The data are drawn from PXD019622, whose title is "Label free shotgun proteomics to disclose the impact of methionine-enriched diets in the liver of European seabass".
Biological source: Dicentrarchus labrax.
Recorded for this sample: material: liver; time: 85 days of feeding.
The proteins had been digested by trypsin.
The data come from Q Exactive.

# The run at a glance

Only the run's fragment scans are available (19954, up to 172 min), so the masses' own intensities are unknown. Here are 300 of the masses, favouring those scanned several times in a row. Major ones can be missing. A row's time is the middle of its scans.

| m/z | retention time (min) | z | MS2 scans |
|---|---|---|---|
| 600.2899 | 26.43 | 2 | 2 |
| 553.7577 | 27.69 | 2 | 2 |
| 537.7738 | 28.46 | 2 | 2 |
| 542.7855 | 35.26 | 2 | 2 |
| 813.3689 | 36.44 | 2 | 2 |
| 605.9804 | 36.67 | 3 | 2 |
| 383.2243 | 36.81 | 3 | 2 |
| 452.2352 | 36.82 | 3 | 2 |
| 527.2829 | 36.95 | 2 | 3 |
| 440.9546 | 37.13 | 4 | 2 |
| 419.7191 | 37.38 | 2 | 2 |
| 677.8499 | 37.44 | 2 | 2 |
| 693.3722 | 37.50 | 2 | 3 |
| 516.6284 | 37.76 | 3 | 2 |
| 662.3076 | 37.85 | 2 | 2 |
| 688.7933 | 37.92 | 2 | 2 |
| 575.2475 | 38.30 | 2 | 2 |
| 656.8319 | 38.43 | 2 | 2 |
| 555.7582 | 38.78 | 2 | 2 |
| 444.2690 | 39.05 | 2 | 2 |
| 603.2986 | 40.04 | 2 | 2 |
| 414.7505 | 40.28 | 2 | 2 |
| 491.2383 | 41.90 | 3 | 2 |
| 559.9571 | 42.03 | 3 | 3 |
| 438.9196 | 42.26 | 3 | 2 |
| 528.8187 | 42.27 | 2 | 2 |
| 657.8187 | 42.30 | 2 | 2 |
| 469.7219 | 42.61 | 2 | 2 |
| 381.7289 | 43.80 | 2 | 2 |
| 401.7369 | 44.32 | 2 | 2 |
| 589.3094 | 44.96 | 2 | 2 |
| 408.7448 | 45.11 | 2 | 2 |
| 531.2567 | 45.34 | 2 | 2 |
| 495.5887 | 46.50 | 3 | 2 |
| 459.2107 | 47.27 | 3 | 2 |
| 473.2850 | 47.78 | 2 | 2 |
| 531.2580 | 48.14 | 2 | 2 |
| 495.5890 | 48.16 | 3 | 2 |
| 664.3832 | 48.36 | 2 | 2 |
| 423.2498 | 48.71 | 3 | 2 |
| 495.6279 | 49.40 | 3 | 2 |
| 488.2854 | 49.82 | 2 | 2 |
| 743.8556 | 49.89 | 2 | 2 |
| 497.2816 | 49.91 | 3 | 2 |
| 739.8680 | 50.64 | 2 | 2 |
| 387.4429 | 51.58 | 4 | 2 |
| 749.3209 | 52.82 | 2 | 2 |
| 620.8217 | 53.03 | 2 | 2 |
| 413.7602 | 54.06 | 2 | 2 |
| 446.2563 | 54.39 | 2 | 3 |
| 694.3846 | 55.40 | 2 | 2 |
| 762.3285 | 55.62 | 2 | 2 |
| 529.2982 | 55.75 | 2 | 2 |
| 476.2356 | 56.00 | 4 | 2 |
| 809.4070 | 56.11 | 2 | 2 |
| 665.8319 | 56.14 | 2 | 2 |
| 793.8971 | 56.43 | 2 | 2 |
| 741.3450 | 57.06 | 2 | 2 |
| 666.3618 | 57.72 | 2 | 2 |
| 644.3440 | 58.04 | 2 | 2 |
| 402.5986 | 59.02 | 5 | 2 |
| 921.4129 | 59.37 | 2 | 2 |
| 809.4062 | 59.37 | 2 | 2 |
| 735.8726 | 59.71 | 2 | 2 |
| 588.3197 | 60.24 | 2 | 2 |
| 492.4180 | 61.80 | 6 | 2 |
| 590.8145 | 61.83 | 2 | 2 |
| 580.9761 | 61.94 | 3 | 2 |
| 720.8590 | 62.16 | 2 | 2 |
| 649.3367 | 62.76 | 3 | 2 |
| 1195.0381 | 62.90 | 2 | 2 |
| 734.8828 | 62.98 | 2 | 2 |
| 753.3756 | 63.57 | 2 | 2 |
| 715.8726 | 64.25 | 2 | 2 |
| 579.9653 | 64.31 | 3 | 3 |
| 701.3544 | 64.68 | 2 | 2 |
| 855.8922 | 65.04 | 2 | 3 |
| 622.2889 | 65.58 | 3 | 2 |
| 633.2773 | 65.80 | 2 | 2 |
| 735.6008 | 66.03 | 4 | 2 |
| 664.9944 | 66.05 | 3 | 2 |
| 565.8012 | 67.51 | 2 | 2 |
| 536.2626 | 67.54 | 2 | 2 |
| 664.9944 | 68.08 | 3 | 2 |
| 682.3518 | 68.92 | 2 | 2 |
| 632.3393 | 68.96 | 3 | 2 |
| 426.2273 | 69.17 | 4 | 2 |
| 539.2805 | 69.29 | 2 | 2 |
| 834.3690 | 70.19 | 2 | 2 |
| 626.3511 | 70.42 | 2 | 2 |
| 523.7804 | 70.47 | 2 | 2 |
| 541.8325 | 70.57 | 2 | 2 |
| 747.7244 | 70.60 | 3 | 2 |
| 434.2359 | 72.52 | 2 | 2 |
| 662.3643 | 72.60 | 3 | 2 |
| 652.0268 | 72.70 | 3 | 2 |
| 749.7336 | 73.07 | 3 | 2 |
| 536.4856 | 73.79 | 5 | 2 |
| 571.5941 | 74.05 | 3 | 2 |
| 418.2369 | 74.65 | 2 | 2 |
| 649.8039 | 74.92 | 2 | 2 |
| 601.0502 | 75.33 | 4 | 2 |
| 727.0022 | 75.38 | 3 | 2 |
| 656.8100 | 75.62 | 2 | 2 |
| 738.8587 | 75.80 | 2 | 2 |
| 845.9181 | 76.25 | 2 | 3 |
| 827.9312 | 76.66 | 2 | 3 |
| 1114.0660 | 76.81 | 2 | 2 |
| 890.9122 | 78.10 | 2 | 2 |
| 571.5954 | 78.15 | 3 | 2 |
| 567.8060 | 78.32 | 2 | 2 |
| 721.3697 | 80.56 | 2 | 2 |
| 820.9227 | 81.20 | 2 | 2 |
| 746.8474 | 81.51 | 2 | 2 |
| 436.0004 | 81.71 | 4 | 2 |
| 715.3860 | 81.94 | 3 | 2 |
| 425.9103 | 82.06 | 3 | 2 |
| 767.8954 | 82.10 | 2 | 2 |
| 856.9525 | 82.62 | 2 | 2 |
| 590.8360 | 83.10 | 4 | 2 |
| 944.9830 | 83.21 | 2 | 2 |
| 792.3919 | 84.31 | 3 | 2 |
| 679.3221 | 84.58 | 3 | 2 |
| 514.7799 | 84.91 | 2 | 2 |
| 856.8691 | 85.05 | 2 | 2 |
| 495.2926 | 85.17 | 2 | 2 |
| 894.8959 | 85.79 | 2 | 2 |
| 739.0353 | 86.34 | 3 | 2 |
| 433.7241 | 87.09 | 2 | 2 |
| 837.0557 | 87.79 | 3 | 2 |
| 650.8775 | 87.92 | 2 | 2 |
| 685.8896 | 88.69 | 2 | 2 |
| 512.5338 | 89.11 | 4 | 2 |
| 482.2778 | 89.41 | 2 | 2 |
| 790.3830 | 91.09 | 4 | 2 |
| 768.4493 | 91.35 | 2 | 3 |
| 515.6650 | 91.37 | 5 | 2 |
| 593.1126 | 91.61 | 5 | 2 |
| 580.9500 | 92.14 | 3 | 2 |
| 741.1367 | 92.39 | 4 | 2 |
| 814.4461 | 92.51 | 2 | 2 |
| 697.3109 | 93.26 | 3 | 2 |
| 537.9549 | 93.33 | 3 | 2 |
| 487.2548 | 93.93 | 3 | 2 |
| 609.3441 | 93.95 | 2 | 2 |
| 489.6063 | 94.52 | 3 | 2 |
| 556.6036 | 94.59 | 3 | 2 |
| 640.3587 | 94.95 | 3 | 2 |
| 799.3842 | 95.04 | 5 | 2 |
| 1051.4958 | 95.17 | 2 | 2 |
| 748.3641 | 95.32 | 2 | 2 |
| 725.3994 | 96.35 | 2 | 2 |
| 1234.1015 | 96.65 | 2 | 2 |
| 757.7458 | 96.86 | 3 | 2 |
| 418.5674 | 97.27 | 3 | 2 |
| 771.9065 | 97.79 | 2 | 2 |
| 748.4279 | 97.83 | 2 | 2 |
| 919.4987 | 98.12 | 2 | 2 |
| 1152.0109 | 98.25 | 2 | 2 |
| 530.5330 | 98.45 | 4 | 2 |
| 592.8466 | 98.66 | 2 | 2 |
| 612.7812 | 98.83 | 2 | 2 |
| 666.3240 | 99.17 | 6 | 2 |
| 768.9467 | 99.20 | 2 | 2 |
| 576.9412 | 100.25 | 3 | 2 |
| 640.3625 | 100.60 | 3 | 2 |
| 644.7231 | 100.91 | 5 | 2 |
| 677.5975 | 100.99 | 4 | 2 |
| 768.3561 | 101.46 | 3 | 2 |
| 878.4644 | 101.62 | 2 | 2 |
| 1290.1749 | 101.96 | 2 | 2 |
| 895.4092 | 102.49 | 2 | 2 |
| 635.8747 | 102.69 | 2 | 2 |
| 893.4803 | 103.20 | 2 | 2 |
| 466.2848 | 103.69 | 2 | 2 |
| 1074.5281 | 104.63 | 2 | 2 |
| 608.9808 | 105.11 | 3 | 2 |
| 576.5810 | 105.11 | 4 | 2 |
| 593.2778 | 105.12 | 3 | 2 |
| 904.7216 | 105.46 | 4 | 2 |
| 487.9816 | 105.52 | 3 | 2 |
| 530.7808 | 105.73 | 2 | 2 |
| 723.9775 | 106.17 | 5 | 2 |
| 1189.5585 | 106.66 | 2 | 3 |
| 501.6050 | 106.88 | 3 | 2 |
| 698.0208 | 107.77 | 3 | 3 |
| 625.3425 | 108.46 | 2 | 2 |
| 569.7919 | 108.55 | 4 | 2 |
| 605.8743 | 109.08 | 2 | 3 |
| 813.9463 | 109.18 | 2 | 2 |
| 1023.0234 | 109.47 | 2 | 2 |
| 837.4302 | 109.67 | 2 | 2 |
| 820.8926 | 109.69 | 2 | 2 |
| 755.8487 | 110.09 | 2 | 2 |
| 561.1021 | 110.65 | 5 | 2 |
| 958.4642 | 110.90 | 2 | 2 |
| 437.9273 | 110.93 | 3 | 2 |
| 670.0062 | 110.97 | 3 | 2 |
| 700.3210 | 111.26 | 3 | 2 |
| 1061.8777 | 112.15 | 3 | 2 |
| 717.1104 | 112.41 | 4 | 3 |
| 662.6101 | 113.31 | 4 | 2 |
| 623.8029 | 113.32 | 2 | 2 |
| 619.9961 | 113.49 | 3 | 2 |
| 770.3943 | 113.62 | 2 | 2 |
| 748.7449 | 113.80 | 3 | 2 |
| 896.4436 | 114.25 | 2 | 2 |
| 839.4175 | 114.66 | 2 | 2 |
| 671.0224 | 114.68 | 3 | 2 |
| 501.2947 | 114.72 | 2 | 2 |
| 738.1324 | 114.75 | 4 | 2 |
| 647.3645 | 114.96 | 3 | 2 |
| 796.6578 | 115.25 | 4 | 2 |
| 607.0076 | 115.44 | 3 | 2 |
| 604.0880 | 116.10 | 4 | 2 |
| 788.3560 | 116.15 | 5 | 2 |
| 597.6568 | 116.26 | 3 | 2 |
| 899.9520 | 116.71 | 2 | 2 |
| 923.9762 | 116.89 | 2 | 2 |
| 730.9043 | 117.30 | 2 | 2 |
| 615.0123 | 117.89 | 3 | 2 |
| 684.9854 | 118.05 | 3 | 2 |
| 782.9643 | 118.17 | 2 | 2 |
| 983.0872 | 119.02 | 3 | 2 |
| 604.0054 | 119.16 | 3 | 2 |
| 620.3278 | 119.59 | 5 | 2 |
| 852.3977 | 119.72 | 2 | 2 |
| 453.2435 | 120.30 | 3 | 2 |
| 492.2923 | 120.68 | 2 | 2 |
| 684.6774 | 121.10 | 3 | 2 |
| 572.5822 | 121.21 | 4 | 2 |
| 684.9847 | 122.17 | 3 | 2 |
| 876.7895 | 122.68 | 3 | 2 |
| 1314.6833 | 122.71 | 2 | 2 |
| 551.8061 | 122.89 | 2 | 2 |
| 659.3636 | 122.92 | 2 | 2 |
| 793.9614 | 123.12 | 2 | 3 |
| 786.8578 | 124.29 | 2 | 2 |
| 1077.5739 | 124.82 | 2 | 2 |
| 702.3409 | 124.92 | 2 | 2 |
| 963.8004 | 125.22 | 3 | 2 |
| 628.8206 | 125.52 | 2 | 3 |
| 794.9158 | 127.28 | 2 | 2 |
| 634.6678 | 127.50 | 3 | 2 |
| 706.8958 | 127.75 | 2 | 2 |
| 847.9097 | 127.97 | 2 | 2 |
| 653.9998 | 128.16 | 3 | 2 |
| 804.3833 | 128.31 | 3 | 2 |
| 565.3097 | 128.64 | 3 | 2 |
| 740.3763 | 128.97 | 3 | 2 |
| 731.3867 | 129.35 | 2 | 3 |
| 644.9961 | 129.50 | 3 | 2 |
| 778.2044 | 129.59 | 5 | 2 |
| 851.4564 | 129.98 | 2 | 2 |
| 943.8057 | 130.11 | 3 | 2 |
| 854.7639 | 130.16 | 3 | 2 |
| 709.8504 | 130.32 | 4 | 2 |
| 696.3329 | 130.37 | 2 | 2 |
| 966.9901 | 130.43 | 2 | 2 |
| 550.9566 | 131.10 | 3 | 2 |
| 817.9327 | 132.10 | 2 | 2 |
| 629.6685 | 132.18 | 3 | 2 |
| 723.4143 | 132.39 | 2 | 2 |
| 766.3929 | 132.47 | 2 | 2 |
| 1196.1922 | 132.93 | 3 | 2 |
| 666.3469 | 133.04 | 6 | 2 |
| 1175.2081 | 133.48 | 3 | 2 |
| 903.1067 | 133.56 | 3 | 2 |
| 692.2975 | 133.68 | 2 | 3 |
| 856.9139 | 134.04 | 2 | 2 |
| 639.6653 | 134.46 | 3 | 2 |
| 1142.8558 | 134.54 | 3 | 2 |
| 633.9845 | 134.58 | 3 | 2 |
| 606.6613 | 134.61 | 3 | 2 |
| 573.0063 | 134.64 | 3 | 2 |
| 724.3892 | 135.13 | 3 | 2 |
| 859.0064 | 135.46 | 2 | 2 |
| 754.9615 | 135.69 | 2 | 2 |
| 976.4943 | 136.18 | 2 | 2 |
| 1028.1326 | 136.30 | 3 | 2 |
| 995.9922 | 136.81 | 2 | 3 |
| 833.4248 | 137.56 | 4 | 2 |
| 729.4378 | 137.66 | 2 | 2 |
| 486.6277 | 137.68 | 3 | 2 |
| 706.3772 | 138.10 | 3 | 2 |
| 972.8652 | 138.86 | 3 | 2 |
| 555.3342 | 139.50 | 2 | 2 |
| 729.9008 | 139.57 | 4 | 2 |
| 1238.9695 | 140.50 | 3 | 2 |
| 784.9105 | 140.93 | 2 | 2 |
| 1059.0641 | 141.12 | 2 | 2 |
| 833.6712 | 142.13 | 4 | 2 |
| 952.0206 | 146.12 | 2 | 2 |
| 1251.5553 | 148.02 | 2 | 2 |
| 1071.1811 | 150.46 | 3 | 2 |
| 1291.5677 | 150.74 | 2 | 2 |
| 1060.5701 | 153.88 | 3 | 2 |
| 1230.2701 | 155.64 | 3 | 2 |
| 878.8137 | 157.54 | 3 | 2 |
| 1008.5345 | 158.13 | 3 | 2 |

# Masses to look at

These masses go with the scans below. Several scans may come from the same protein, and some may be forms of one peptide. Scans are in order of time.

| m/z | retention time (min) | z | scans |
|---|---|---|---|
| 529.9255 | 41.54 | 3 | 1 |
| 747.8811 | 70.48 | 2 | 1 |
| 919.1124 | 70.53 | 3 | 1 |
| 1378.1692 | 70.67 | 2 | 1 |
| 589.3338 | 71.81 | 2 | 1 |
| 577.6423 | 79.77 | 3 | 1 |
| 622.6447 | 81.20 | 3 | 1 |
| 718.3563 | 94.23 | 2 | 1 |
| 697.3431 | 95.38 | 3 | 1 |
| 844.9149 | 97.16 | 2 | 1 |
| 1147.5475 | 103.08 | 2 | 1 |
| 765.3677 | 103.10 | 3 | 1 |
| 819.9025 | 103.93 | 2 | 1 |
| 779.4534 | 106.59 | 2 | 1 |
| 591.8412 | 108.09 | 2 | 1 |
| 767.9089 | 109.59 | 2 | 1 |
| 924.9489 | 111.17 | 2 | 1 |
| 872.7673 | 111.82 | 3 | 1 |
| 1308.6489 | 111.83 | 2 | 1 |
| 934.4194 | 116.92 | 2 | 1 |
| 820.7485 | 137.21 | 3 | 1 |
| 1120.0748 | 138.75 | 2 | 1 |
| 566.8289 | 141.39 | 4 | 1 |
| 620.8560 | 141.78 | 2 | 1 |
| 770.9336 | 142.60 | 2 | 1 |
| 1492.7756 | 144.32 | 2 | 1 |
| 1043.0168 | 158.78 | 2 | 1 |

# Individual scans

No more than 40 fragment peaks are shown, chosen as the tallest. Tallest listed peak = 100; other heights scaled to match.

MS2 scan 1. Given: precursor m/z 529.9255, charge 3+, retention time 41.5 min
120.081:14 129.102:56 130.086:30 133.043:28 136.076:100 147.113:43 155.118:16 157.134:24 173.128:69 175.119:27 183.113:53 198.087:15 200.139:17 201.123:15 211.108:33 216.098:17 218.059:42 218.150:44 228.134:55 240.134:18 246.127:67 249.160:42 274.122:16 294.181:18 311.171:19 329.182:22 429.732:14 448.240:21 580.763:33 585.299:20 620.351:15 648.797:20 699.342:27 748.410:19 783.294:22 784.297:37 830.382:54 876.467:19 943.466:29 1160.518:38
Hits:
  LNTVGC[Carbamidomethyl]IMNHTEAK | 0.99
From: Medium-chain acyl-CoA ligase ACSF2, mitochondrial (LOC127356503, A0A8C4HW17)
Ion assignments:
| m/z | ion |
|---|---|
| 147.113 | y1 |
| 218.150 | y2 |
| 448.240 | y4 |
| 585.299 | y5 |
| 699.342 | y6 |
| 830.382 | y7 |
| 943.466 | y8 |
| 1160.518 | y10 |
| 580.763 | y10++ |
| 228.134 | b2 |
| 329.182 | b3 |
| 129.102 | y1-H2O |
| 130.086 | y1-NH3 |
| 201.123 | y2-NH3 |
| 211.108 | b2-NH3 |
| 311.171 | b3-H2O |
| 200.139 | a2 |
| 133.043 | imm C(cam) |

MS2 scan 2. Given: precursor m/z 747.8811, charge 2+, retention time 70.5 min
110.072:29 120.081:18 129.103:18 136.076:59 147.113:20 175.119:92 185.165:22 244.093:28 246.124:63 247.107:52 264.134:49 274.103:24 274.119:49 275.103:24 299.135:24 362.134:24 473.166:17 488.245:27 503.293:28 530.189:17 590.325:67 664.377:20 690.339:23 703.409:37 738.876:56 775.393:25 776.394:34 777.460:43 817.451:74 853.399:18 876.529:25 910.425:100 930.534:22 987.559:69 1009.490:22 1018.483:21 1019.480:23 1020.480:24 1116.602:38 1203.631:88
Hits:
  QYSEGLNLSNTIR | 0.99
From: RNA helicase (ifih1, A0A8C4HNZ0)
Ion assignments:
| m/z | ion |
|---|---|
| 175.119 | y1 |
| 503.293 | y4 |
| 590.325 | y5 |
| 703.409 | y6 |
| 817.451 | y7 |
| 930.534 | y8 |
| 987.559 | y9 |
| 1116.602 | y10 |
| 1203.631 | y11 |
| 274.119 | b2-H2O |
| 275.103 | b2-NH3 |
| 362.134 | b3-NH3 |
| 264.134 | a2 |
| 738.876 | p-H2O++ |
| 274.103 | SEG internal |
| 136.076 | imm Y |
Likely co-fragmented peptide: VGGSIHLIVNNQVGYTTPSER (3+, m/z 747.72): y4 488.245, b7 664.377, y6 690.339, b8 777.460, y7 853.399, b9 876.529, y8 910.425, y9 1009.490

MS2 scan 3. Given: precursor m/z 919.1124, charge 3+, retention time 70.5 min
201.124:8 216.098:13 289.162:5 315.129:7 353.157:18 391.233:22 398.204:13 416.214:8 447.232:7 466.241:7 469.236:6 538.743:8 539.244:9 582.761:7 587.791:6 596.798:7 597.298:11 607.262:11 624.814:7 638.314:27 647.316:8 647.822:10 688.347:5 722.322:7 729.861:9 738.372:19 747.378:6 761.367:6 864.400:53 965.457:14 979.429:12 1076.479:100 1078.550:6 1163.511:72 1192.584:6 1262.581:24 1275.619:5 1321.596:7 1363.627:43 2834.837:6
Hits:
  TNHIGHTGFLNTVTVSPDGSLC[Carbamidomethyl]ASGGR | 0.99
From: Small ribosomal subunit protein RACK1 (rack1, A0A8P4K825)
Ion assignments:
| m/z | ion |
|---|---|
| 289.162 | y3 |
| 447.232 | y5 |
| 607.262 | y6 |
| 864.400 | y9 |
| 979.429 | y10 |
| 1076.479 | y11 |
| 538.743 | y11++ |
| 1163.511 | y12 |
| 1262.581 | y13 |
| 1363.627 | y14 |
| 216.098 | b2 |
| 353.157 | b3 |
| 466.241 | b4 |
| 761.367 | b7 |
| 965.457 | b9 |
| 1078.550 | b10 |
| 1192.584 | b11 |
| 596.798 | b11++ |
| 647.316 | b12++ |
| 747.378 | b14++ |
| 587.791 | b11-H2O++ |
| 1275.619 | b12-H2O |
| 638.314 | b12-H2O++ |
| 688.347 | b13-NH3++ |
| 738.372 | b14-H2O++ |
| 201.124 | TV internal |
| 416.214 | NTVT internal |
| 539.244 | y11++ M+1 |
| 647.822 | b12++ M+1 |

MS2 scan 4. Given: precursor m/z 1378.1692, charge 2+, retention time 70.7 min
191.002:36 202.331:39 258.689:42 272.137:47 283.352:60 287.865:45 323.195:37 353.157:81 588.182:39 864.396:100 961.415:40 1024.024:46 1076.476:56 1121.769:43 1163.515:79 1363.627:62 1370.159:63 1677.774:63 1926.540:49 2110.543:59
Same neutral mass as scan 3, at another charge and at about the same time. The peaks in common include that scan's b3, y9, y11, y12 and y14.
Hits:
  TNHIGHTGFLNTVTVSPDGSLC[Carbamidomethyl]ASGGR | 0.60
From: Small ribosomal subunit protein RACK1 (rack1, A0A8P4K825), if the peptide is right
Ion assignments:
| m/z | ion |
|---|---|
| 864.396 | y9 |
| 1076.476 | y11 |
| 1163.515 | y12 |
| 1363.627 | y14 |
| 1677.774 | y17 |
| 353.157 | b3 |
| 272.137 | y3-NH3 |
| 961.415 | y10-H2O |

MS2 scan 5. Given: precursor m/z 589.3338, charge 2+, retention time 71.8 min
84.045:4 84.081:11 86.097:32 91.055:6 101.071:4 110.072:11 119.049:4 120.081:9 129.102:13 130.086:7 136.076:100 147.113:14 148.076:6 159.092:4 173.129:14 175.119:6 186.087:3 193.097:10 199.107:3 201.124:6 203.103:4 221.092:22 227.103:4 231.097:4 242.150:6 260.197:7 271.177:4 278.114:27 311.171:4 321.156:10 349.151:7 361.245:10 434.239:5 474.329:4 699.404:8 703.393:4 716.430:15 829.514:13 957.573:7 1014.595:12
Hits:
  YGGALQNLTLK | 0.99
From: AP-2 complex subunit alpha (A0A8P4KE59)
Ion assignments:
| m/z | ion |
|---|---|
| 147.113 | y1 |
| 260.197 | y2 |
| 361.245 | y3 |
| 474.329 | y4 |
| 716.430 | y6 |
| 829.514 | y7 |
| 957.573 | y9 |
| 1014.595 | y10 |
| 221.092 | b2 |
| 278.114 | b3 |
| 349.151 | b4 |
| 129.102 | y1-H2O |
| 130.086 | y1-NH3 |
| 699.404 | y6-NH3 |
| 193.097 | a2 |
| 321.156 | a4 |
| 186.087 | GGA internal |
| 242.150 | LQ internal |
| 84.045 | imm Q-NH3 |
| 84.081 | imm K-NH3 |
| 86.097 | imm L/I |
| 101.071 | imm Q |
| 136.076 | imm Y |

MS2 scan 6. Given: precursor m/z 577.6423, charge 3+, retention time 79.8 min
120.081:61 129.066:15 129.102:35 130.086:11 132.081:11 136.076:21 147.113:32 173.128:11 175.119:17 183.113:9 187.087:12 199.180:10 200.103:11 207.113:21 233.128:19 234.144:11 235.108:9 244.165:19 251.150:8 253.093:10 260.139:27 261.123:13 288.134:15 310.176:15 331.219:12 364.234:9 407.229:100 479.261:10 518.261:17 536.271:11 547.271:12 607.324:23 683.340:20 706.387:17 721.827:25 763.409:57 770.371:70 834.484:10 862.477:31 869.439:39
Hits:
  LLHDQVGVVSFEPYK | 0.99
From: Coatomer subunit alpha (copa, A0A8C4DT67)
Ion assignments:
| m/z | ion |
|---|---|
| 147.113 | y1 |
| 310.176 | y2 |
| 407.229 | y3 |
| 536.271 | y4 |
| 683.340 | y5 |
| 770.371 | y6 |
| 869.439 | y7 |
| 364.234 | b3 |
| 479.261 | b4 |
| 607.324 | b5 |
| 706.387 | b6 |
| 763.409 | b7 |
| 862.477 | b8 |
| 129.102 | y1-H2O |
| 130.086 | y1-NH3 |
| 518.261 | y4-H2O |
| 199.180 | a2 |
| 834.484 | a8 |
| 207.113 | SF-CO internal |
| 233.128 | PY-CO internal |
| 235.108 | SF internal |
| 251.150 | LH internal |
| 253.093 | HD internal |
| 261.123 | PY internal |
| 120.081 | imm F |
| 136.076 | imm Y |

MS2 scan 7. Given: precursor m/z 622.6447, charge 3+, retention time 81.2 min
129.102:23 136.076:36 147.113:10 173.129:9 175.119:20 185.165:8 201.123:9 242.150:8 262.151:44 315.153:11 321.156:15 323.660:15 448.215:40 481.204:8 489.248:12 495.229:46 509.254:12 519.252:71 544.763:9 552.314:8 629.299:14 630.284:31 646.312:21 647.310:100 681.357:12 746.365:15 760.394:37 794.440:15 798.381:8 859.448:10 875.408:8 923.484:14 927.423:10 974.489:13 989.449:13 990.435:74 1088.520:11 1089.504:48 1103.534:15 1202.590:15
Hits:
  QPGMLHVEDVIQAGESR | 0.99
From: Medium-chain acyl-CoA ligase ACSF2, mitochondrial (LOC127356503, A0A8C4HW17)
Ion assignments:
| m/z | ion |
|---|---|
| 175.119 | y1 |
| 262.151 | y2 |
| 448.215 | y4 |
| 519.252 | y5 |
| 647.310 | y6 |
| 760.394 | y7 |
| 974.489 | y9 |
| 1103.534 | y10 |
| 1202.590 | y11 |
| 629.299 | y6-H2O |
| 630.284 | y6-NH3 |
| 315.153 | y6-H2O++ |
| 509.254 | b5-H2O |
| 646.312 | b6-H2O |
| 323.660 | b6-H2O++ |
| 746.365 | b7-NH3 |
| 875.408 | b8-NH3 |
| 989.449 | b9-H2O |
| 990.435 | b9-NH3 |
| 495.229 | b9-H2O++ |
| 1088.520 | b10-H2O |
| 1089.504 | b10-NH3 |
| 544.763 | b10-H2O++ |
| 242.150 | IQ internal |
| 481.204 | HVED internal |

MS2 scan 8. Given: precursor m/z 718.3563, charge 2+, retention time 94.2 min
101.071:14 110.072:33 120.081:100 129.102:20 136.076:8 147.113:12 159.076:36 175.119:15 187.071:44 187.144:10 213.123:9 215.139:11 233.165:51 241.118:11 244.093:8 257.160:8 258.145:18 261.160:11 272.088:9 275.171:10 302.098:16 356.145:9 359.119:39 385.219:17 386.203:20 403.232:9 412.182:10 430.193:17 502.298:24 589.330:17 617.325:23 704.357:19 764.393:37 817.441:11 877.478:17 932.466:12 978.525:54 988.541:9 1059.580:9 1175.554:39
Hits:
  DADGVTLFDVQQK | 0.99
From: Coatomer subunit alpha (copa, A0A8C4DT67)
Ion assignments:
| m/z | ion |
|---|---|
| 147.113 | y1 |
| 275.171 | y2 |
| 403.232 | y3 |
| 502.298 | y4 |
| 617.325 | y5 |
| 764.393 | y6 |
| 877.478 | y7 |
| 978.525 | y8 |
| 187.071 | b2 |
| 302.098 | b3 |
| 359.119 | b4 |
| 129.102 | y1-H2O |
| 257.160 | y2-H2O |
| 258.145 | y2-NH3 |
| 385.219 | y3-H2O |
| 386.203 | y3-NH3 |
| 1059.580 | y9-H2O |
| 159.076 | a2 |
| 187.144 | TL-CO internal |
| 215.139 | TL internal |
| 233.165 | LF-CO internal |
| 244.093 | ADG internal |
| 261.160 | LF internal |
| 101.071 | imm Q |
| 120.081 | imm F |

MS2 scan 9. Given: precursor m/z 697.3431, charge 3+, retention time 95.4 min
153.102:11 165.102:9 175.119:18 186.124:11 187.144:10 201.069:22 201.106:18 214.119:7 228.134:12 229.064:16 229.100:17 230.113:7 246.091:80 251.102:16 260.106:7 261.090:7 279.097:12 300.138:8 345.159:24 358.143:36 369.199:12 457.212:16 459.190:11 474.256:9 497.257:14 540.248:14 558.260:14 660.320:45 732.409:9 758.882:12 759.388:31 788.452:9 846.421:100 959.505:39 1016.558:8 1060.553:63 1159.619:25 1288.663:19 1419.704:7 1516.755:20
Hits:
  MNVQTPMEVTISVYQGHR | 0.99
From: Acyl-coenzyme A thioesterase 4 (LOC127353894, A0A8C4ESF6)
Ion assignments:
| m/z | ion |
|---|---|
| 175.119 | y1 |
| 369.199 | y3 |
| 497.257 | y4 |
| 660.320 | y5 |
| 759.388 | y6 |
| 846.421 | y7 |
| 959.505 | y8 |
| 1060.553 | y9 |
| 1159.619 | y10 |
| 1288.663 | y11 |
| 1419.704 | y12 |
| 1516.755 | y13 |
| 758.882 | y13++ |
| 246.091 | b2 |
| 345.159 | b3 |
| 229.064 | b2-NH3 |
| 186.124 | NV-CO internal |
| 201.106 | PM-CO internal |
| 214.119 | NV internal |
| 228.134 | VQ internal |
| 229.100 | PM internal |
| 230.113 | QT internal |
| 261.090 | ME internal |
| 358.143 | PME internal |
| 457.212 | PMEV internal |
| 459.190 | TPME internal |
| 558.260 | PMEVT internal |

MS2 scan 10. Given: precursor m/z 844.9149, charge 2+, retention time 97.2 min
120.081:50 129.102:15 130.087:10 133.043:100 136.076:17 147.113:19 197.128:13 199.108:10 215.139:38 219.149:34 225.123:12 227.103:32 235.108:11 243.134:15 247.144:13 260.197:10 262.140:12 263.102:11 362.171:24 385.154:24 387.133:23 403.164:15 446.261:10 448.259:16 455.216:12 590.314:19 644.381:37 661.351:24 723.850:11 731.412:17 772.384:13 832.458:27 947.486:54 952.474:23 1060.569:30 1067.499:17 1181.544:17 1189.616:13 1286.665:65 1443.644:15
Hits:
  EIC[Carbamidomethyl]PEIDTSPVGMIK | 0.99
From: Medium-chain acyl-CoA ligase ACSF2, mitochondrial (LOC127356503, A0A8C4HW17)
Ion assignments:
| m/z | ion |
|---|---|
| 147.113 | y1 |
| 260.197 | y2 |
| 448.259 | y4 |
| 644.381 | y6 |
| 731.412 | y7 |
| 832.458 | y8 |
| 947.486 | y9 |
| 1060.569 | y10 |
| 1189.616 | y11 |
| 1286.665 | y12 |
| 723.850 | y13++ |
| 243.134 | b2 |
| 403.164 | b3 |
| 129.102 | y1-H2O |
| 130.087 | y1-NH3 |
| 225.123 | b2-H2O |
| 385.154 | b3-H2O |
| 215.139 | a2 |
| 197.128 | PV internal |
| 199.108 | PE-CO internal |
| 227.103 | PE internal |
| 387.133 | C[Carbamidomethyl]PE internal |
| 455.216 | PEID internal |
| 133.043 | imm C(cam) |

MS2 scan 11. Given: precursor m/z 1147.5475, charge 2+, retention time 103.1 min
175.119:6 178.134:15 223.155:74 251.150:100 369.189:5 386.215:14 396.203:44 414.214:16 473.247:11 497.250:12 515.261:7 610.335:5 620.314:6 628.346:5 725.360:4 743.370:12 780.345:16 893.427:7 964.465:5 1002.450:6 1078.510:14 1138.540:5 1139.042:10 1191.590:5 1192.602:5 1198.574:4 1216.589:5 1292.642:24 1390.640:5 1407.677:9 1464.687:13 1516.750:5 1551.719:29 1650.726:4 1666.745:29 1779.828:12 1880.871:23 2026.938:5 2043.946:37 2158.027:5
Hits:
  HLYTLDSGDTINALC[Carbamidomethyl]FSPNR | 0.99
From: Small ribosomal subunit protein RACK1 (rack1, A0A8P4K825)
Ion assignments:
| m/z | ion |
|---|---|
| 175.119 | y1 |
| 386.215 | y3 |
| 473.247 | y4 |
| 620.314 | y5 |
| 780.345 | y6 |
| 893.427 | y7 |
| 964.465 | y8 |
| 1078.510 | y9 |
| 1191.590 | y10 |
| 1292.642 | y11 |
| 1407.677 | y12 |
| 1464.687 | y13 |
| 1551.719 | y14 |
| 1666.745 | y15 |
| 1779.828 | y16 |
| 1880.871 | y17 |
| 2043.946 | y18 |
| 251.150 | b2 |
| 414.214 | b3 |
| 515.261 | b4 |
| 628.346 | b5 |
| 743.370 | b6 |
| 1002.450 | b9 |
| 1216.589 | b11 |
| 369.189 | y3-NH3 |
| 1390.640 | y12-NH3 |
| 396.203 | b3-H2O |
| 497.250 | b4-H2O |
| 610.335 | b5-H2O |
| 725.360 | b6-H2O |
| 1198.574 | b11-H2O |
| 223.155 | a2 |
| 1138.540 | p-H2O++ |
| 1139.042 | p-NH3++ |
| 1192.602 | y10 M+1 |

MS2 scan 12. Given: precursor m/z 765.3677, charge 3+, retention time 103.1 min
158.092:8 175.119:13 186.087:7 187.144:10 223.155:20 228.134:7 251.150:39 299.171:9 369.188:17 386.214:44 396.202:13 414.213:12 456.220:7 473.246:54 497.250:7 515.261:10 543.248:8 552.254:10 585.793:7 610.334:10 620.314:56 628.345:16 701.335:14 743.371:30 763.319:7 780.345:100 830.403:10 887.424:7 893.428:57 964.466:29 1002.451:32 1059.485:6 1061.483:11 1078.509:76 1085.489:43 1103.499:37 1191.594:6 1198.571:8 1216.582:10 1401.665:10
Same neutral mass as scan 11, in a different charge state and at about the same time. Recurring here: that scan's y3, y4, y5, y6, y7, y8, y9 and y10.
Hits:
  HLYTLDSGDTINALC[Carbamidomethyl]FSPNR | 0.99
From: Small ribosomal subunit protein RACK1 (rack1, A0A8P4K825)
Ion assignments:
| m/z | ion |
|---|---|
| 175.119 | y1 |
| 386.214 | y3 |
| 473.246 | y4 |
| 620.314 | y5 |
| 780.345 | y6 |
| 893.428 | y7 |
| 964.466 | y8 |
| 1078.509 | y9 |
| 1191.594 | y10 |
| 251.150 | b2 |
| 414.213 | b3 |
| 515.261 | b4 |
| 628.345 | b5 |
| 743.371 | b6 |
| 830.403 | b7 |
| 887.424 | b8 |
| 1002.451 | b9 |
| 1103.499 | b10 |
| 552.254 | b10++ |
| 1216.582 | b11 |
| 1401.665 | b13 |
| 701.335 | b13++ |
| 158.092 | y1-NH3 |
| 369.188 | y3-NH3 |
| 456.220 | y4-NH3 |
| 763.319 | y6-NH3 |
| 1061.483 | y9-NH3 |
| 396.202 | b3-H2O |
| 497.250 | b4-H2O |
| 610.334 | b5-H2O |
| 1085.489 | b10-H2O |
| 543.248 | b10-H2O++ |
| 1198.571 | b11-H2O |
| 223.155 | a2 |
| 186.087 | NA internal |
| 228.134 | IN internal |
| 299.171 | INA internal |

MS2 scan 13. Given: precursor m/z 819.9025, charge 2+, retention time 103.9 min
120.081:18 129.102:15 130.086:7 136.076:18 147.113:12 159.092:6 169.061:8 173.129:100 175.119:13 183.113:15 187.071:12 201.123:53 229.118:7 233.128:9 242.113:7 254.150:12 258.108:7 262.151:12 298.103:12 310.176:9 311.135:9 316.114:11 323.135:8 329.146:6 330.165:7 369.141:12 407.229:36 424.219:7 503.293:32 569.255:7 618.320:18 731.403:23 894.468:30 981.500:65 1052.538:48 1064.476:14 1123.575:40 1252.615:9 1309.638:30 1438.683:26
Hits:
  TVEGEAASYLDQISR | 0.99
From: Proteasome activator complex subunit 3 (PSME3, E6ZHZ8)
Ion assignments:
| m/z | ion |
|---|---|
| 175.119 | y1 |
| 262.151 | y2 |
| 503.293 | y4 |
| 618.320 | y5 |
| 731.403 | y6 |
| 894.468 | y7 |
| 981.500 | y8 |
| 1052.538 | y9 |
| 1123.575 | y10 |
| 1252.615 | y11 |
| 1309.638 | y12 |
| 1438.683 | y13 |
| 201.123 | b2 |
| 330.165 | b3 |
| 183.113 | b2-H2O |
| 569.255 | b6-H2O |
| 173.129 | a2 |
| 169.061 | EG-H2O internal |
| 187.071 | EG internal |
| 229.118 | VE internal |
| 258.108 | GEA internal |
| 298.103 | EGE-H2O internal |
| 316.114 | EGE internal |
| 329.146 | GEAA internal |
| 136.076 | imm Y |

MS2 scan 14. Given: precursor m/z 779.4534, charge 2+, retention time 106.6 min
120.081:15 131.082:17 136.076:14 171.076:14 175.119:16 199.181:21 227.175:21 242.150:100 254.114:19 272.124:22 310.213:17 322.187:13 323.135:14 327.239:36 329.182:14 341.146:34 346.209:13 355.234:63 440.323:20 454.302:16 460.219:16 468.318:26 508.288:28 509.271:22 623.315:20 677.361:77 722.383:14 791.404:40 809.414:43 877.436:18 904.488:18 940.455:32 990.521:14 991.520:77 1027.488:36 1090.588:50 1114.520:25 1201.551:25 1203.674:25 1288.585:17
Hits:
  AGIILVSLNPAYQAK | 0.99
From: Medium-chain acyl-CoA ligase ACSF2, mitochondrial (LOC127356503, A0A8C4HW17)
Ion assignments:
| m/z | ion |
|---|---|
| 346.209 | y3 |
| 509.271 | y4 |
| 677.361 | y6 |
| 791.404 | y7 |
| 904.488 | y8 |
| 991.520 | y9 |
| 1090.588 | y10 |
| 1203.674 | y11 |
| 242.150 | b3 |
| 355.234 | b4 |
| 468.318 | b5 |
| 329.182 | y3-NH3 |
| 327.239 | a4 |
| 440.323 | a5 |
| 199.181 | II-CO internal |
| 227.175 | II internal |
| 460.219 | PAYQ internal |
| 136.076 | imm Y |

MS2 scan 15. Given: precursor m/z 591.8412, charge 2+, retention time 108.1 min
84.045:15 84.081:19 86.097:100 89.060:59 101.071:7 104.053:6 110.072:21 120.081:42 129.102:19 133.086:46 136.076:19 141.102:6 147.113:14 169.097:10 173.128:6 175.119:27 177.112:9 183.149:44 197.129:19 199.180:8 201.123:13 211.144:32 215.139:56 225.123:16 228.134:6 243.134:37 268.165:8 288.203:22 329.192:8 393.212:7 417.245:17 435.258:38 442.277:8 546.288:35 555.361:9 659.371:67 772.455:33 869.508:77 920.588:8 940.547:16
Hits:
  ELAPLIEELR | 0.99
From: Late endosomal/lysosomal adaptor, MAPK and MTOR activator 3 (lamtor3, A0A8C4HC56)
Ion assignments:
| m/z | ion |
|---|---|
| 175.119 | y1 |
| 288.203 | y2 |
| 417.245 | y3 |
| 546.288 | y4 |
| 659.371 | y5 |
| 772.455 | y6 |
| 869.508 | y7 |
| 435.258 | y7++ |
| 940.547 | y8 |
| 243.134 | b2 |
| 225.123 | b2-H2O |
| 393.212 | b4-H2O |
| 215.139 | a2 |
| 141.102 | AP-CO internal |
| 169.097 | AP internal |
| 183.149 | PL-CO internal |
| 211.144 | PL internal |
| 84.045 | imm E-H2O |
| 86.097 | imm L/I |

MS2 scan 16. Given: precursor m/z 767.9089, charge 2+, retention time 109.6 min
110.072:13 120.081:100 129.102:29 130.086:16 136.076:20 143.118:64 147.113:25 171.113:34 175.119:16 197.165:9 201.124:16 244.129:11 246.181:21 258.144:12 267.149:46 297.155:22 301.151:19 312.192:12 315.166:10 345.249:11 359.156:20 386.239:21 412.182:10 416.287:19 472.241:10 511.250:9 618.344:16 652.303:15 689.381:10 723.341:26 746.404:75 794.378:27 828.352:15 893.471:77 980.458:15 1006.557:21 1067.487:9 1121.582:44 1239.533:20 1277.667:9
Hits:
  GISGVDLFGASDAVVK | 0.99
From: Coatomer subunit alpha (copa, A0A8C4DT67)
Ion assignments:
| m/z | ion |
|---|---|
| 147.113 | y1 |
| 246.181 | y2 |
| 345.249 | y3 |
| 416.287 | y4 |
| 618.344 | y6 |
| 689.381 | y7 |
| 746.404 | y8 |
| 893.471 | y9 |
| 1006.557 | y10 |
| 1121.582 | y11 |
| 1277.667 | y13 |
| 171.113 | b2 |
| 258.144 | b3 |
| 315.166 | b4 |
| 129.102 | y1-H2O |
| 130.086 | y1-NH3 |
| 297.155 | b4-H2O |
| 511.250 | b6-H2O |
| 143.118 | a2 |
| 201.124 | IS internal |
| 244.129 | SGV internal |
| 359.156 | SGVD internal |
| 120.081 | imm F |

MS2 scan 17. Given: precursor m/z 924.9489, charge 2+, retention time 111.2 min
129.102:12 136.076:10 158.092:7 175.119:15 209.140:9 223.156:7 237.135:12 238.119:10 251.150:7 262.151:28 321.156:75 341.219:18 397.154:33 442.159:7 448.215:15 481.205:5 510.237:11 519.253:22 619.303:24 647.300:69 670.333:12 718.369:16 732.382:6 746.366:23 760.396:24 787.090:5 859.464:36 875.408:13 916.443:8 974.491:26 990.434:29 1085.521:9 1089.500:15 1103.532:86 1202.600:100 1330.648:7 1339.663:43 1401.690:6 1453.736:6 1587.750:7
Against scan 7, this peptide measures about 17.03 Da lighter. Shared peaks include that scan's y1, y2, y4, y5, y7, y9 and y10.
Hits:
  [Gln->pyro-Glu]-QPGMLHVEDVIQAGESR | 0.99
From: Medium-chain acyl-CoA ligase ACSF2, mitochondrial (LOC127356503, A0A8C4HW17)
Ion assignments:
| m/z | ion |
|---|---|
| 175.119 | y1 |
| 262.151 | y2 |
| 448.215 | y4 |
| 519.253 | y5 |
| 760.396 | y7 |
| 859.464 | y8 |
| 974.491 | y9 |
| 1103.532 | y10 |
| 1339.663 | y12 |
| 670.333 | y12++ |
| 397.154 | b4 |
| 510.237 | b5 |
| 647.300 | b6 |
| 746.366 | b7 |
| 875.408 | b8 |
| 990.434 | b9 |
| 1089.500 | b10 |
| 1330.648 | b12 |
| 1401.690 | b13 |
| 1587.750 | b15 |
| 158.092 | y1-NH3 |
| 1085.521 | y10-H2O |
| 718.369 | y13-NH3++ |
| 238.119 | a3 |
| 619.303 | a6 |
| 916.443 | p-NH3++ |
| 209.140 | HV-CO internal |
| 223.156 | LH-CO internal |
| 237.135 | HV internal |
| 251.150 | LH internal |
| 341.219 | VIQ internal |
| 481.205 | HVED internal |

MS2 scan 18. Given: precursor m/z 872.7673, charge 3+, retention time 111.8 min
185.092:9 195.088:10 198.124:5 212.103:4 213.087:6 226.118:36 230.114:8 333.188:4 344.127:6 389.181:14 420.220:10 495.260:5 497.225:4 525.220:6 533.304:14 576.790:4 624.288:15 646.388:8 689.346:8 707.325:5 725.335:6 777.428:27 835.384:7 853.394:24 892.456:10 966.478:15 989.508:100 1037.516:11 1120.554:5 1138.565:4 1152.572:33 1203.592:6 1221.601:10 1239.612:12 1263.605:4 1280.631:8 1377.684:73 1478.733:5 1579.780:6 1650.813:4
Hits:
  GHSGWVTQIATTPQYPDMILSASR | 0.99
From: Small ribosomal subunit protein RACK1 (rack1, A0A8P4K825)
Ion assignments:
| m/z | ion |
|---|---|
| 333.188 | y3 |
| 420.220 | y4 |
| 533.304 | y5 |
| 646.388 | y6 |
| 777.428 | y7 |
| 892.456 | y8 |
| 989.508 | y9 |
| 495.260 | y9++ |
| 1152.572 | y10 |
| 576.790 | y10++ |
| 1280.631 | y11 |
| 1377.684 | y12 |
| 689.346 | y12++ |
| 1478.733 | y13 |
| 1579.780 | y14 |
| 1650.813 | y15 |
| 195.088 | b2 |
| 525.220 | b5 |
| 624.288 | b6 |
| 725.335 | b7 |
| 853.394 | b8 |
| 966.478 | b9 |
| 1037.516 | b10 |
| 1138.565 | b11 |
| 1239.612 | b12 |
| 1221.601 | b23++ |
| 1263.605 | y11-NH3 |
| 707.325 | b7-H2O |
| 835.384 | b8-H2O |
| 1120.554 | b11-H2O |
| 497.225 | a5 |
| 185.092 | PD-CO internal |
| 198.124 | PQ-CO internal |
| 212.103 | TQ-H2O internal |
| 213.087 | PD internal |
| 226.118 | PQ internal |
| 230.114 | TQ internal |
| 344.127 | PDM internal |
| 389.181 | PQY internal |

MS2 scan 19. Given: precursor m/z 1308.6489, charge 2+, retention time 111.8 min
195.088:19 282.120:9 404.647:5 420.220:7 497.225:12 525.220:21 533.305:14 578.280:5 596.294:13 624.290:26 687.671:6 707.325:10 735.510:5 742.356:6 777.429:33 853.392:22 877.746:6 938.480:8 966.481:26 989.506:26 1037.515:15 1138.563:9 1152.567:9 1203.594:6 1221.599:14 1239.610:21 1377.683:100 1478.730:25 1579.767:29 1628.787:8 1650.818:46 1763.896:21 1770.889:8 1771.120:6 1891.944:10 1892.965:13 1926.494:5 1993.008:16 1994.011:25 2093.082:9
Same neutral mass as scan 18, in a different charge state and at about the same time. Shared peaks include scan 18's y5, y7, y9, y10, y12, y13, y14 and y15.
Hits:
  GHSGWVTQIATTPQYPDMILSASR | 0.99
From: Small ribosomal subunit protein RACK1 (rack1, A0A8P4K825)
Ion assignments:
| m/z | ion |
|---|---|
| 420.220 | y4 |
| 533.305 | y5 |
| 777.429 | y7 |
| 989.506 | y9 |
| 1152.567 | y10 |
| 1377.683 | y12 |
| 1478.730 | y13 |
| 1579.767 | y14 |
| 1650.818 | y15 |
| 1763.896 | y16 |
| 1891.944 | y17 |
| 1993.008 | y18 |
| 195.088 | b2 |
| 282.120 | b3 |
| 525.220 | b5 |
| 624.290 | b6 |
| 853.392 | b8 |
| 966.481 | b9 |
| 1037.515 | b10 |
| 1138.563 | b11 |
| 1239.610 | b12 |
| 1221.599 | b23++ |
| 707.325 | b7-H2O |
| 497.225 | a5 |
| 596.294 | a6 |
| 938.480 | a9 |
| 1994.011 | y18 M+1 |

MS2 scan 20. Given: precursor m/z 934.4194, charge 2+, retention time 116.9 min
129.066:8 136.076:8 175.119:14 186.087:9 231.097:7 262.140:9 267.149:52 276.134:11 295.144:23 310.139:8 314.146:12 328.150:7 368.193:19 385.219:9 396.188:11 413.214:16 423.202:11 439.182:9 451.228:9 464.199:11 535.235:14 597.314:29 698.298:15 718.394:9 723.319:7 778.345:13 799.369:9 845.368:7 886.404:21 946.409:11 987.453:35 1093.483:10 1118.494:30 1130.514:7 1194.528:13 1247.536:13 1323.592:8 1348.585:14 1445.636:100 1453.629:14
Hits:
  FFQPTEMTSSDFFQR | 0.99
From: AP-2 complex subunit alpha (A0A8P4KE59)
Ion assignments:
| m/z | ion |
|---|---|
| 175.119 | y1 |
| 597.314 | y4 |
| 799.369 | y6 |
| 886.404 | y7 |
| 987.453 | y8 |
| 1118.494 | y9 |
| 1247.536 | y10 |
| 1348.585 | y11 |
| 1445.636 | y12 |
| 723.319 | y12++ |
| 295.144 | b2 |
| 423.202 | b3 |
| 778.345 | y13-H2O++ |
| 267.149 | a2 |
| 231.097 | TE internal |
| 276.134 | FQ internal |
| 310.139 | PTE-H2O internal |
| 328.150 | PTE internal |

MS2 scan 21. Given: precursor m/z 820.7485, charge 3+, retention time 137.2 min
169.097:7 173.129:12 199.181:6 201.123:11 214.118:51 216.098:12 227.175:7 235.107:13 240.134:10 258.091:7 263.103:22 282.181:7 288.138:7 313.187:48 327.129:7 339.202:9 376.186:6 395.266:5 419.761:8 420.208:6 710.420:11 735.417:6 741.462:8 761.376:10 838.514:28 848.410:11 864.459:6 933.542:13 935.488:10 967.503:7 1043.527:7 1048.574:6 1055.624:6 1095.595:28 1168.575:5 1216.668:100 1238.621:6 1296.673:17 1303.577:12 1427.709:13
Hits:
  FDLSSLEAGLMGGSPC[Carbamidomethyl]PPEIVRK | 0.90
From: Medium-chain acyl-CoA ligase ACSF2, mitochondrial (LOC127356503, A0A8C4HW17)
Ion assignments:
| m/z | ion |
|---|---|
| 741.462 | y6 |
| 838.514 | y7 |
| 419.761 | y7++ |
| 1095.595 | y9 |
| 1296.673 | y12 |
| 1427.709 | y13 |
| 263.103 | b2 |
| 376.186 | b3 |
| 235.107 | a2 |

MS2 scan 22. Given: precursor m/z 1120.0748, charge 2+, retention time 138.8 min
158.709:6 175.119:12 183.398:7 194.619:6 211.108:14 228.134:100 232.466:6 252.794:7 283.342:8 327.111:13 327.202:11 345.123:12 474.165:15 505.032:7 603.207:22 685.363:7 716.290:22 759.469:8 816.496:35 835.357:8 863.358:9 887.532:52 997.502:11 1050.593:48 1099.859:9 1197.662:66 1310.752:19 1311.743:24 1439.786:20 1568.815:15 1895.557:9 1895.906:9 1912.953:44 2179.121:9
Hits:
  VQVPSC[Carbamidomethyl]EEIFYAGTGSLLLR | 0.99
From: Coatomer subunit alpha (copa, A0A8C4DT67)
Ion assignments:
| m/z | ion |
|---|---|
| 175.119 | y1 |
| 759.469 | y7 |
| 816.496 | y8 |
| 887.532 | y9 |
| 1050.593 | y10 |
| 1197.662 | y11 |
| 1310.752 | y12 |
| 1439.786 | y13 |
| 1568.815 | y14 |
| 1912.953 | y17 |
| 228.134 | b2 |
| 327.202 | b3 |
| 1895.906 | y17-NH3 |
| 997.502 | y18-H2O++ |
| 211.108 | b2-NH3 |
| 327.111 | PSC[Carbamidomethyl]-H2O internal |
| 345.123 | PSC[Carbamidomethyl] internal |
| 474.165 | PSC[Carbamidomethyl]E internal |
| 603.207 | PSC[Carbamidomethyl]EE internal |
| 716.290 | PSC[Carbamidomethyl]EEI internal |

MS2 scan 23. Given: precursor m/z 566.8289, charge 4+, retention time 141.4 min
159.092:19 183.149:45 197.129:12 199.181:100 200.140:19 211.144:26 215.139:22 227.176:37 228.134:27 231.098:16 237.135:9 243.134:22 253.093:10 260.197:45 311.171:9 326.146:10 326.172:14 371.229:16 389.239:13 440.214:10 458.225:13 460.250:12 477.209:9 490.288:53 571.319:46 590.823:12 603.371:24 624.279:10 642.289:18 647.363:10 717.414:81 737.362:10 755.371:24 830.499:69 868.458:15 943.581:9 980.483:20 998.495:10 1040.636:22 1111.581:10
Hits:
  LLELDHFLKDPIINITELK | 0.99
From: Proteasome activator complex subunit 3 (PSME3, E6ZHZ8)
Ion assignments:
| m/z | ion |
|---|---|
| 260.197 | y2 |
| 389.239 | y3 |
| 490.288 | y4 |
| 603.371 | y5 |
| 717.414 | y6 |
| 830.499 | y7 |
| 943.581 | y8 |
| 1040.636 | y9 |
| 227.176 | b2 |
| 868.458 | b7 |
| 371.229 | y3-H2O |
| 237.135 | y4-NH3++ |
| 199.181 | a2 |
| 183.149 | PI-CO internal |
| 197.129 | IT-H2O internal |
| 200.140 | IN-CO internal |
| 211.144 | PI internal |
| 215.139 | IT internal |
| 228.134 | IN internal |
| 231.098 | TE internal |
| 243.134 | LE internal |
| 253.093 | DH internal |
| 326.172 | DPI internal |
| 458.225 | NITE internal |

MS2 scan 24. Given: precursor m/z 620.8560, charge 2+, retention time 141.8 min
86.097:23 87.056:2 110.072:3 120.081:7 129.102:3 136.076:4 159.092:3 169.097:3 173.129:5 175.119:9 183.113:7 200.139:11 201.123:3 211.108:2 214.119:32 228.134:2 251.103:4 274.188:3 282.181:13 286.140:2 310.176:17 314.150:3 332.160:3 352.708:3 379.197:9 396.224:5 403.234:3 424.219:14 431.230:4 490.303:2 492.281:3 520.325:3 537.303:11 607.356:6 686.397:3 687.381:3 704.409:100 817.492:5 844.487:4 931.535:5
Hits:
  KNKFVSLYNK | 0.50
  KNKFVSLNYK | 0.10
From: Activating signal cointegrator 1 (A0A8P4G5J8), if the peptide is right
Ion assignments under the best match:
| m/z | ion |
|---|---|
| 424.219 | y3 |
| 537.303 | y4 |
| 704.409 | b6 |
| 352.708 | b6++ |
| 817.492 | b7 |
| 129.102 | y1-H2O |
| 686.397 | b6-H2O |
| 687.381 | b6-NH3 |
| 173.129 | SL-CO internal |
| 183.113 | SL-H2O internal |
| 201.123 | SL internal |
| 86.097 | imm L/I |
| 87.056 | imm N |
| 120.081 | imm F |
| 136.076 | imm Y |

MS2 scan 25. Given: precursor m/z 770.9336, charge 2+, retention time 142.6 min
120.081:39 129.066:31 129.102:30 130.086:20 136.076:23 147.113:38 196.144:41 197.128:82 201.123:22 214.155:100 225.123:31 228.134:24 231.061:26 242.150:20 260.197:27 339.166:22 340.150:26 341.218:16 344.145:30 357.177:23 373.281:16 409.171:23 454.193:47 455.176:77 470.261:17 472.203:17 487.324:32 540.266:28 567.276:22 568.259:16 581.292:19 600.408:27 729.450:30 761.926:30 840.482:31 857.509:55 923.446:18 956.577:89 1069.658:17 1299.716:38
Hits:
  QIDDIVQELNLLK | 0.99
From: C-type lectin domain family 3 member B (LOC127358487, A0A8C4DZC9)
Ion assignments:
| m/z | ion |
|---|---|
| 147.113 | y1 |
| 260.197 | y2 |
| 373.281 | y3 |
| 487.324 | y4 |
| 600.408 | y5 |
| 729.450 | y6 |
| 857.509 | y7 |
| 956.577 | y8 |
| 1069.658 | y9 |
| 1299.716 | y11 |
| 242.150 | b2 |
| 357.177 | b3 |
| 472.203 | b4 |
| 129.102 | y1-H2O |
| 130.086 | y1-NH3 |
| 840.482 | y7-NH3 |
| 225.123 | b2-NH3 |
| 339.166 | b3-H2O |
| 340.150 | b3-NH3 |
| 454.193 | b4-H2O |
| 455.176 | b4-NH3 |
| 567.276 | b5-H2O |
| 568.259 | b5-NH3 |
| 923.446 | b8-H2O |
| 214.155 | a2 |
| 761.926 | p-H2O++ |
| 228.134 | VQ internal |
| 231.061 | DD internal |
| 341.218 | IVQ internal |
| 344.145 | IDD internal |
| 470.261 | IVQE internal |

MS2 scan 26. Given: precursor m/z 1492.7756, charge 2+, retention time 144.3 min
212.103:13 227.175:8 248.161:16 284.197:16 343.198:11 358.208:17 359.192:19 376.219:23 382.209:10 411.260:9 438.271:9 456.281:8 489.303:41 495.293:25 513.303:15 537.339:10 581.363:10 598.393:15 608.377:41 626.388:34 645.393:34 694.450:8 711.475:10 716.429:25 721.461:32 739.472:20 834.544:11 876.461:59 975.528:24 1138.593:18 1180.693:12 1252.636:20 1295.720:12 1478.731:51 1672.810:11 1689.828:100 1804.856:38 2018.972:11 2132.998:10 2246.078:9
Hits:
  LLGLGTALLDNVDPNPENYVC[Carbamidomethyl]AGVIQTK | 0.99
From: AP-2 complex subunit alpha (A0A8P4KE59)
Ion assignments:
| m/z | ion |
|---|---|
| 248.161 | y2 |
| 376.219 | y3 |
| 489.303 | y4 |
| 645.393 | y6 |
| 716.429 | y7 |
| 876.461 | y8 |
| 975.528 | y9 |
| 1138.593 | y10 |
| 1252.636 | y11 |
| 1478.731 | y13 |
| 1689.828 | y15 |
| 1804.856 | y16 |
| 2132.998 | y19 |
| 2246.078 | y20 |
| 227.175 | b2 |
| 284.197 | b3 |
| 626.388 | b7 |
| 739.472 | b8 |
| 1180.693 | b12 |
| 1295.720 | b13 |
| 358.208 | y3-H2O |
| 359.192 | y3-NH3 |
| 1672.810 | y15-NH3 |
| 537.339 | b6-H2O |
| 608.377 | b7-H2O |
| 721.461 | b8-H2O |
| 834.544 | b9-H2O |
| 598.393 | a7 |
| 711.475 | a8 |
| 212.103 | PN internal |
| 343.198 | IQT internal |

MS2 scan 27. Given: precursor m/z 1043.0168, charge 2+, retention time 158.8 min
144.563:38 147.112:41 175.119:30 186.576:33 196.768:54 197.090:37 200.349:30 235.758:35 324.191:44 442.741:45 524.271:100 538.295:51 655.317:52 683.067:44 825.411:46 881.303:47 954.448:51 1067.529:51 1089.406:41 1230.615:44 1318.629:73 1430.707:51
Hits:
  [Gln->pyro-Glu]-QIVAEMLSYLETADYSIR | 0.99
From: AP-2 complex subunit alpha (A0A8P4KE59)
Ion assignments:
| m/z | ion |
|---|---|
| 175.119 | y1 |
| 538.295 | y4 |
| 825.411 | y7 |
| 954.448 | y8 |
| 1067.529 | y9 |
| 1230.615 | y10 |
| 1430.707 | y12 |
| 324.191 | b3 |
| 524.271 | b5 |
| 655.317 | b6 |

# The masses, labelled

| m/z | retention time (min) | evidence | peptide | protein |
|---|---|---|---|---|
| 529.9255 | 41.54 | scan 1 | LNTVGC[Carbamidomethyl]IMNHTEAK | Medium-chain acyl-CoA ligase ACSF2, mitochondrial (A0A8C4HW17) |
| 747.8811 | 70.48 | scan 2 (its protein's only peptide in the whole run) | QYSEGLNLSNTIR | ifih1 (rests on one peptide) |
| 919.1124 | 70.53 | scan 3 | TNHIGHTGFLNTVTVSPDGSLC[Carbamidomethyl]ASGGR | rack1 |
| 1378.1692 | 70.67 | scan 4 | TNHIGHTGFLNTVTVSPDGSLC[Carbamidomethyl]ASGGR (uncertain) | rack1, if the peptide is right |
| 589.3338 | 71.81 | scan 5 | YGGALQNLTLK | AP-2 complex subunit alpha (A0A8P4KE59) |
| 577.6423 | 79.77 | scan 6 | LLHDQVGVVSFEPYK | copa |
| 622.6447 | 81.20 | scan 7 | QPGMLHVEDVIQAGESR | Medium-chain acyl-CoA ligase ACSF2, mitochondrial (A0A8C4HW17) |
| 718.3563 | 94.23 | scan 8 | DADGVTLFDVQQK | copa |
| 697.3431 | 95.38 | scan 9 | MNVQTPMEVTISVYQGHR | Acyl-coenzyme A thioesterase 4 (A0A8C4ESF6) |
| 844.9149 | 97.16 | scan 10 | EIC[Carbamidomethyl]PEIDTSPVGMIK | Medium-chain acyl-CoA ligase ACSF2, mitochondrial (A0A8C4HW17) |
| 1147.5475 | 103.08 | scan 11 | HLYTLDSGDTINALC[Carbamidomethyl]FSPNR | rack1 |
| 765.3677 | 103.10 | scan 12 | HLYTLDSGDTINALC[Carbamidomethyl]FSPNR | rack1 |
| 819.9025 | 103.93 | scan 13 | TVEGEAASYLDQISR | PSME3 |
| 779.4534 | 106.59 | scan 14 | AGIILVSLNPAYQAK | Medium-chain acyl-CoA ligase ACSF2, mitochondrial (A0A8C4HW17) |
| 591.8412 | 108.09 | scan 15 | ELAPLIEELR | lamtor3 |
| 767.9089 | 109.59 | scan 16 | GISGVDLFGASDAVVK | copa |
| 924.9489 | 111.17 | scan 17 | [Gln->pyro-Glu]-QPGMLHVEDVIQAGESR | Medium-chain acyl-CoA ligase ACSF2, mitochondrial (A0A8C4HW17) |
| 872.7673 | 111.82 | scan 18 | GHSGWVTQIATTPQYPDMILSASR | rack1 |
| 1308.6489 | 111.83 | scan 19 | GHSGWVTQIATTPQYPDMILSASR | rack1 |
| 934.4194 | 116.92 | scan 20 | FFQPTEMTSSDFFQR | AP-2 complex subunit alpha (A0A8P4KE59) |
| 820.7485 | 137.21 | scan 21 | FDLSSLEAGLMGGSPC[Carbamidomethyl]PPEIVRK | Medium-chain acyl-CoA ligase ACSF2, mitochondrial (A0A8C4HW17) |
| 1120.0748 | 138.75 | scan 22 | VQVPSC[Carbamidomethyl]EEIFYAGTGSLLLR | copa |
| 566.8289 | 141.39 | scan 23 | LLELDHFLKDPIINITELK | PSME3 |
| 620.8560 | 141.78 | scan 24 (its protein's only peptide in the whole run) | KNKFVSLYNK (uncertain) | Activating signal cointegrator 1 (A0A8P4G5J8), if the peptide is right (rests on one peptide) |
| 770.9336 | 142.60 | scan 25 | QIDDIVQELNLLK | C-type lectin domain family 3 member B (A0A8C4DZC9) |
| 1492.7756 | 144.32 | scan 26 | LLGLGTALLDNVDPNPENYVC[Carbamidomethyl]AGVIQTK | AP-2 complex subunit alpha (A0A8P4KE59) |
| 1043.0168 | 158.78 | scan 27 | [Gln->pyro-Glu]-QIVAEMLSYLETADYSIR | AP-2 complex subunit alpha (A0A8P4KE59) |

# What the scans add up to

- Scans 1, 7, 10, 14, 17 and 21: 5 peptides of Medium-chain acyl-CoA ligase ACSF2, mitochondrial (LOC127356503, A0A8C4HW17). These scans cover residues 139-153, 184-198, 215-231, 361-383 and 419-432 of its 604 residues.
- Scans 3, 11, 12, 18 and 19: 3 peptides of Small ribosomal subunit protein RACK1 (rack1, A0A8P4K825). These scans cover residues 80-103, 253-279 and 293-312 of its 384 residues. Scan 4 may belong here too.
- Scans 5, 20, 26 and 27: 4 peptides of AP-2 complex subunit alpha (A0A8P4KE59). These scans cover residues 404-421, 834-844, 852-866 and 896-923 of its 965 residues.
- Scans 6, 8, 16 and 22: 4 peptides of Coatomer subunit alpha (copa, A0A8C4DT67). These scans cover residues 183-198, 448-480 and 940-954 of its 1222 residues.
- Scans 13 and 23: 2 peptides of Proteasome activator complex subunit 3 (PSME3, E6ZHZ8). These scans cover residues 38-56 and 168-182 of its 255 residues.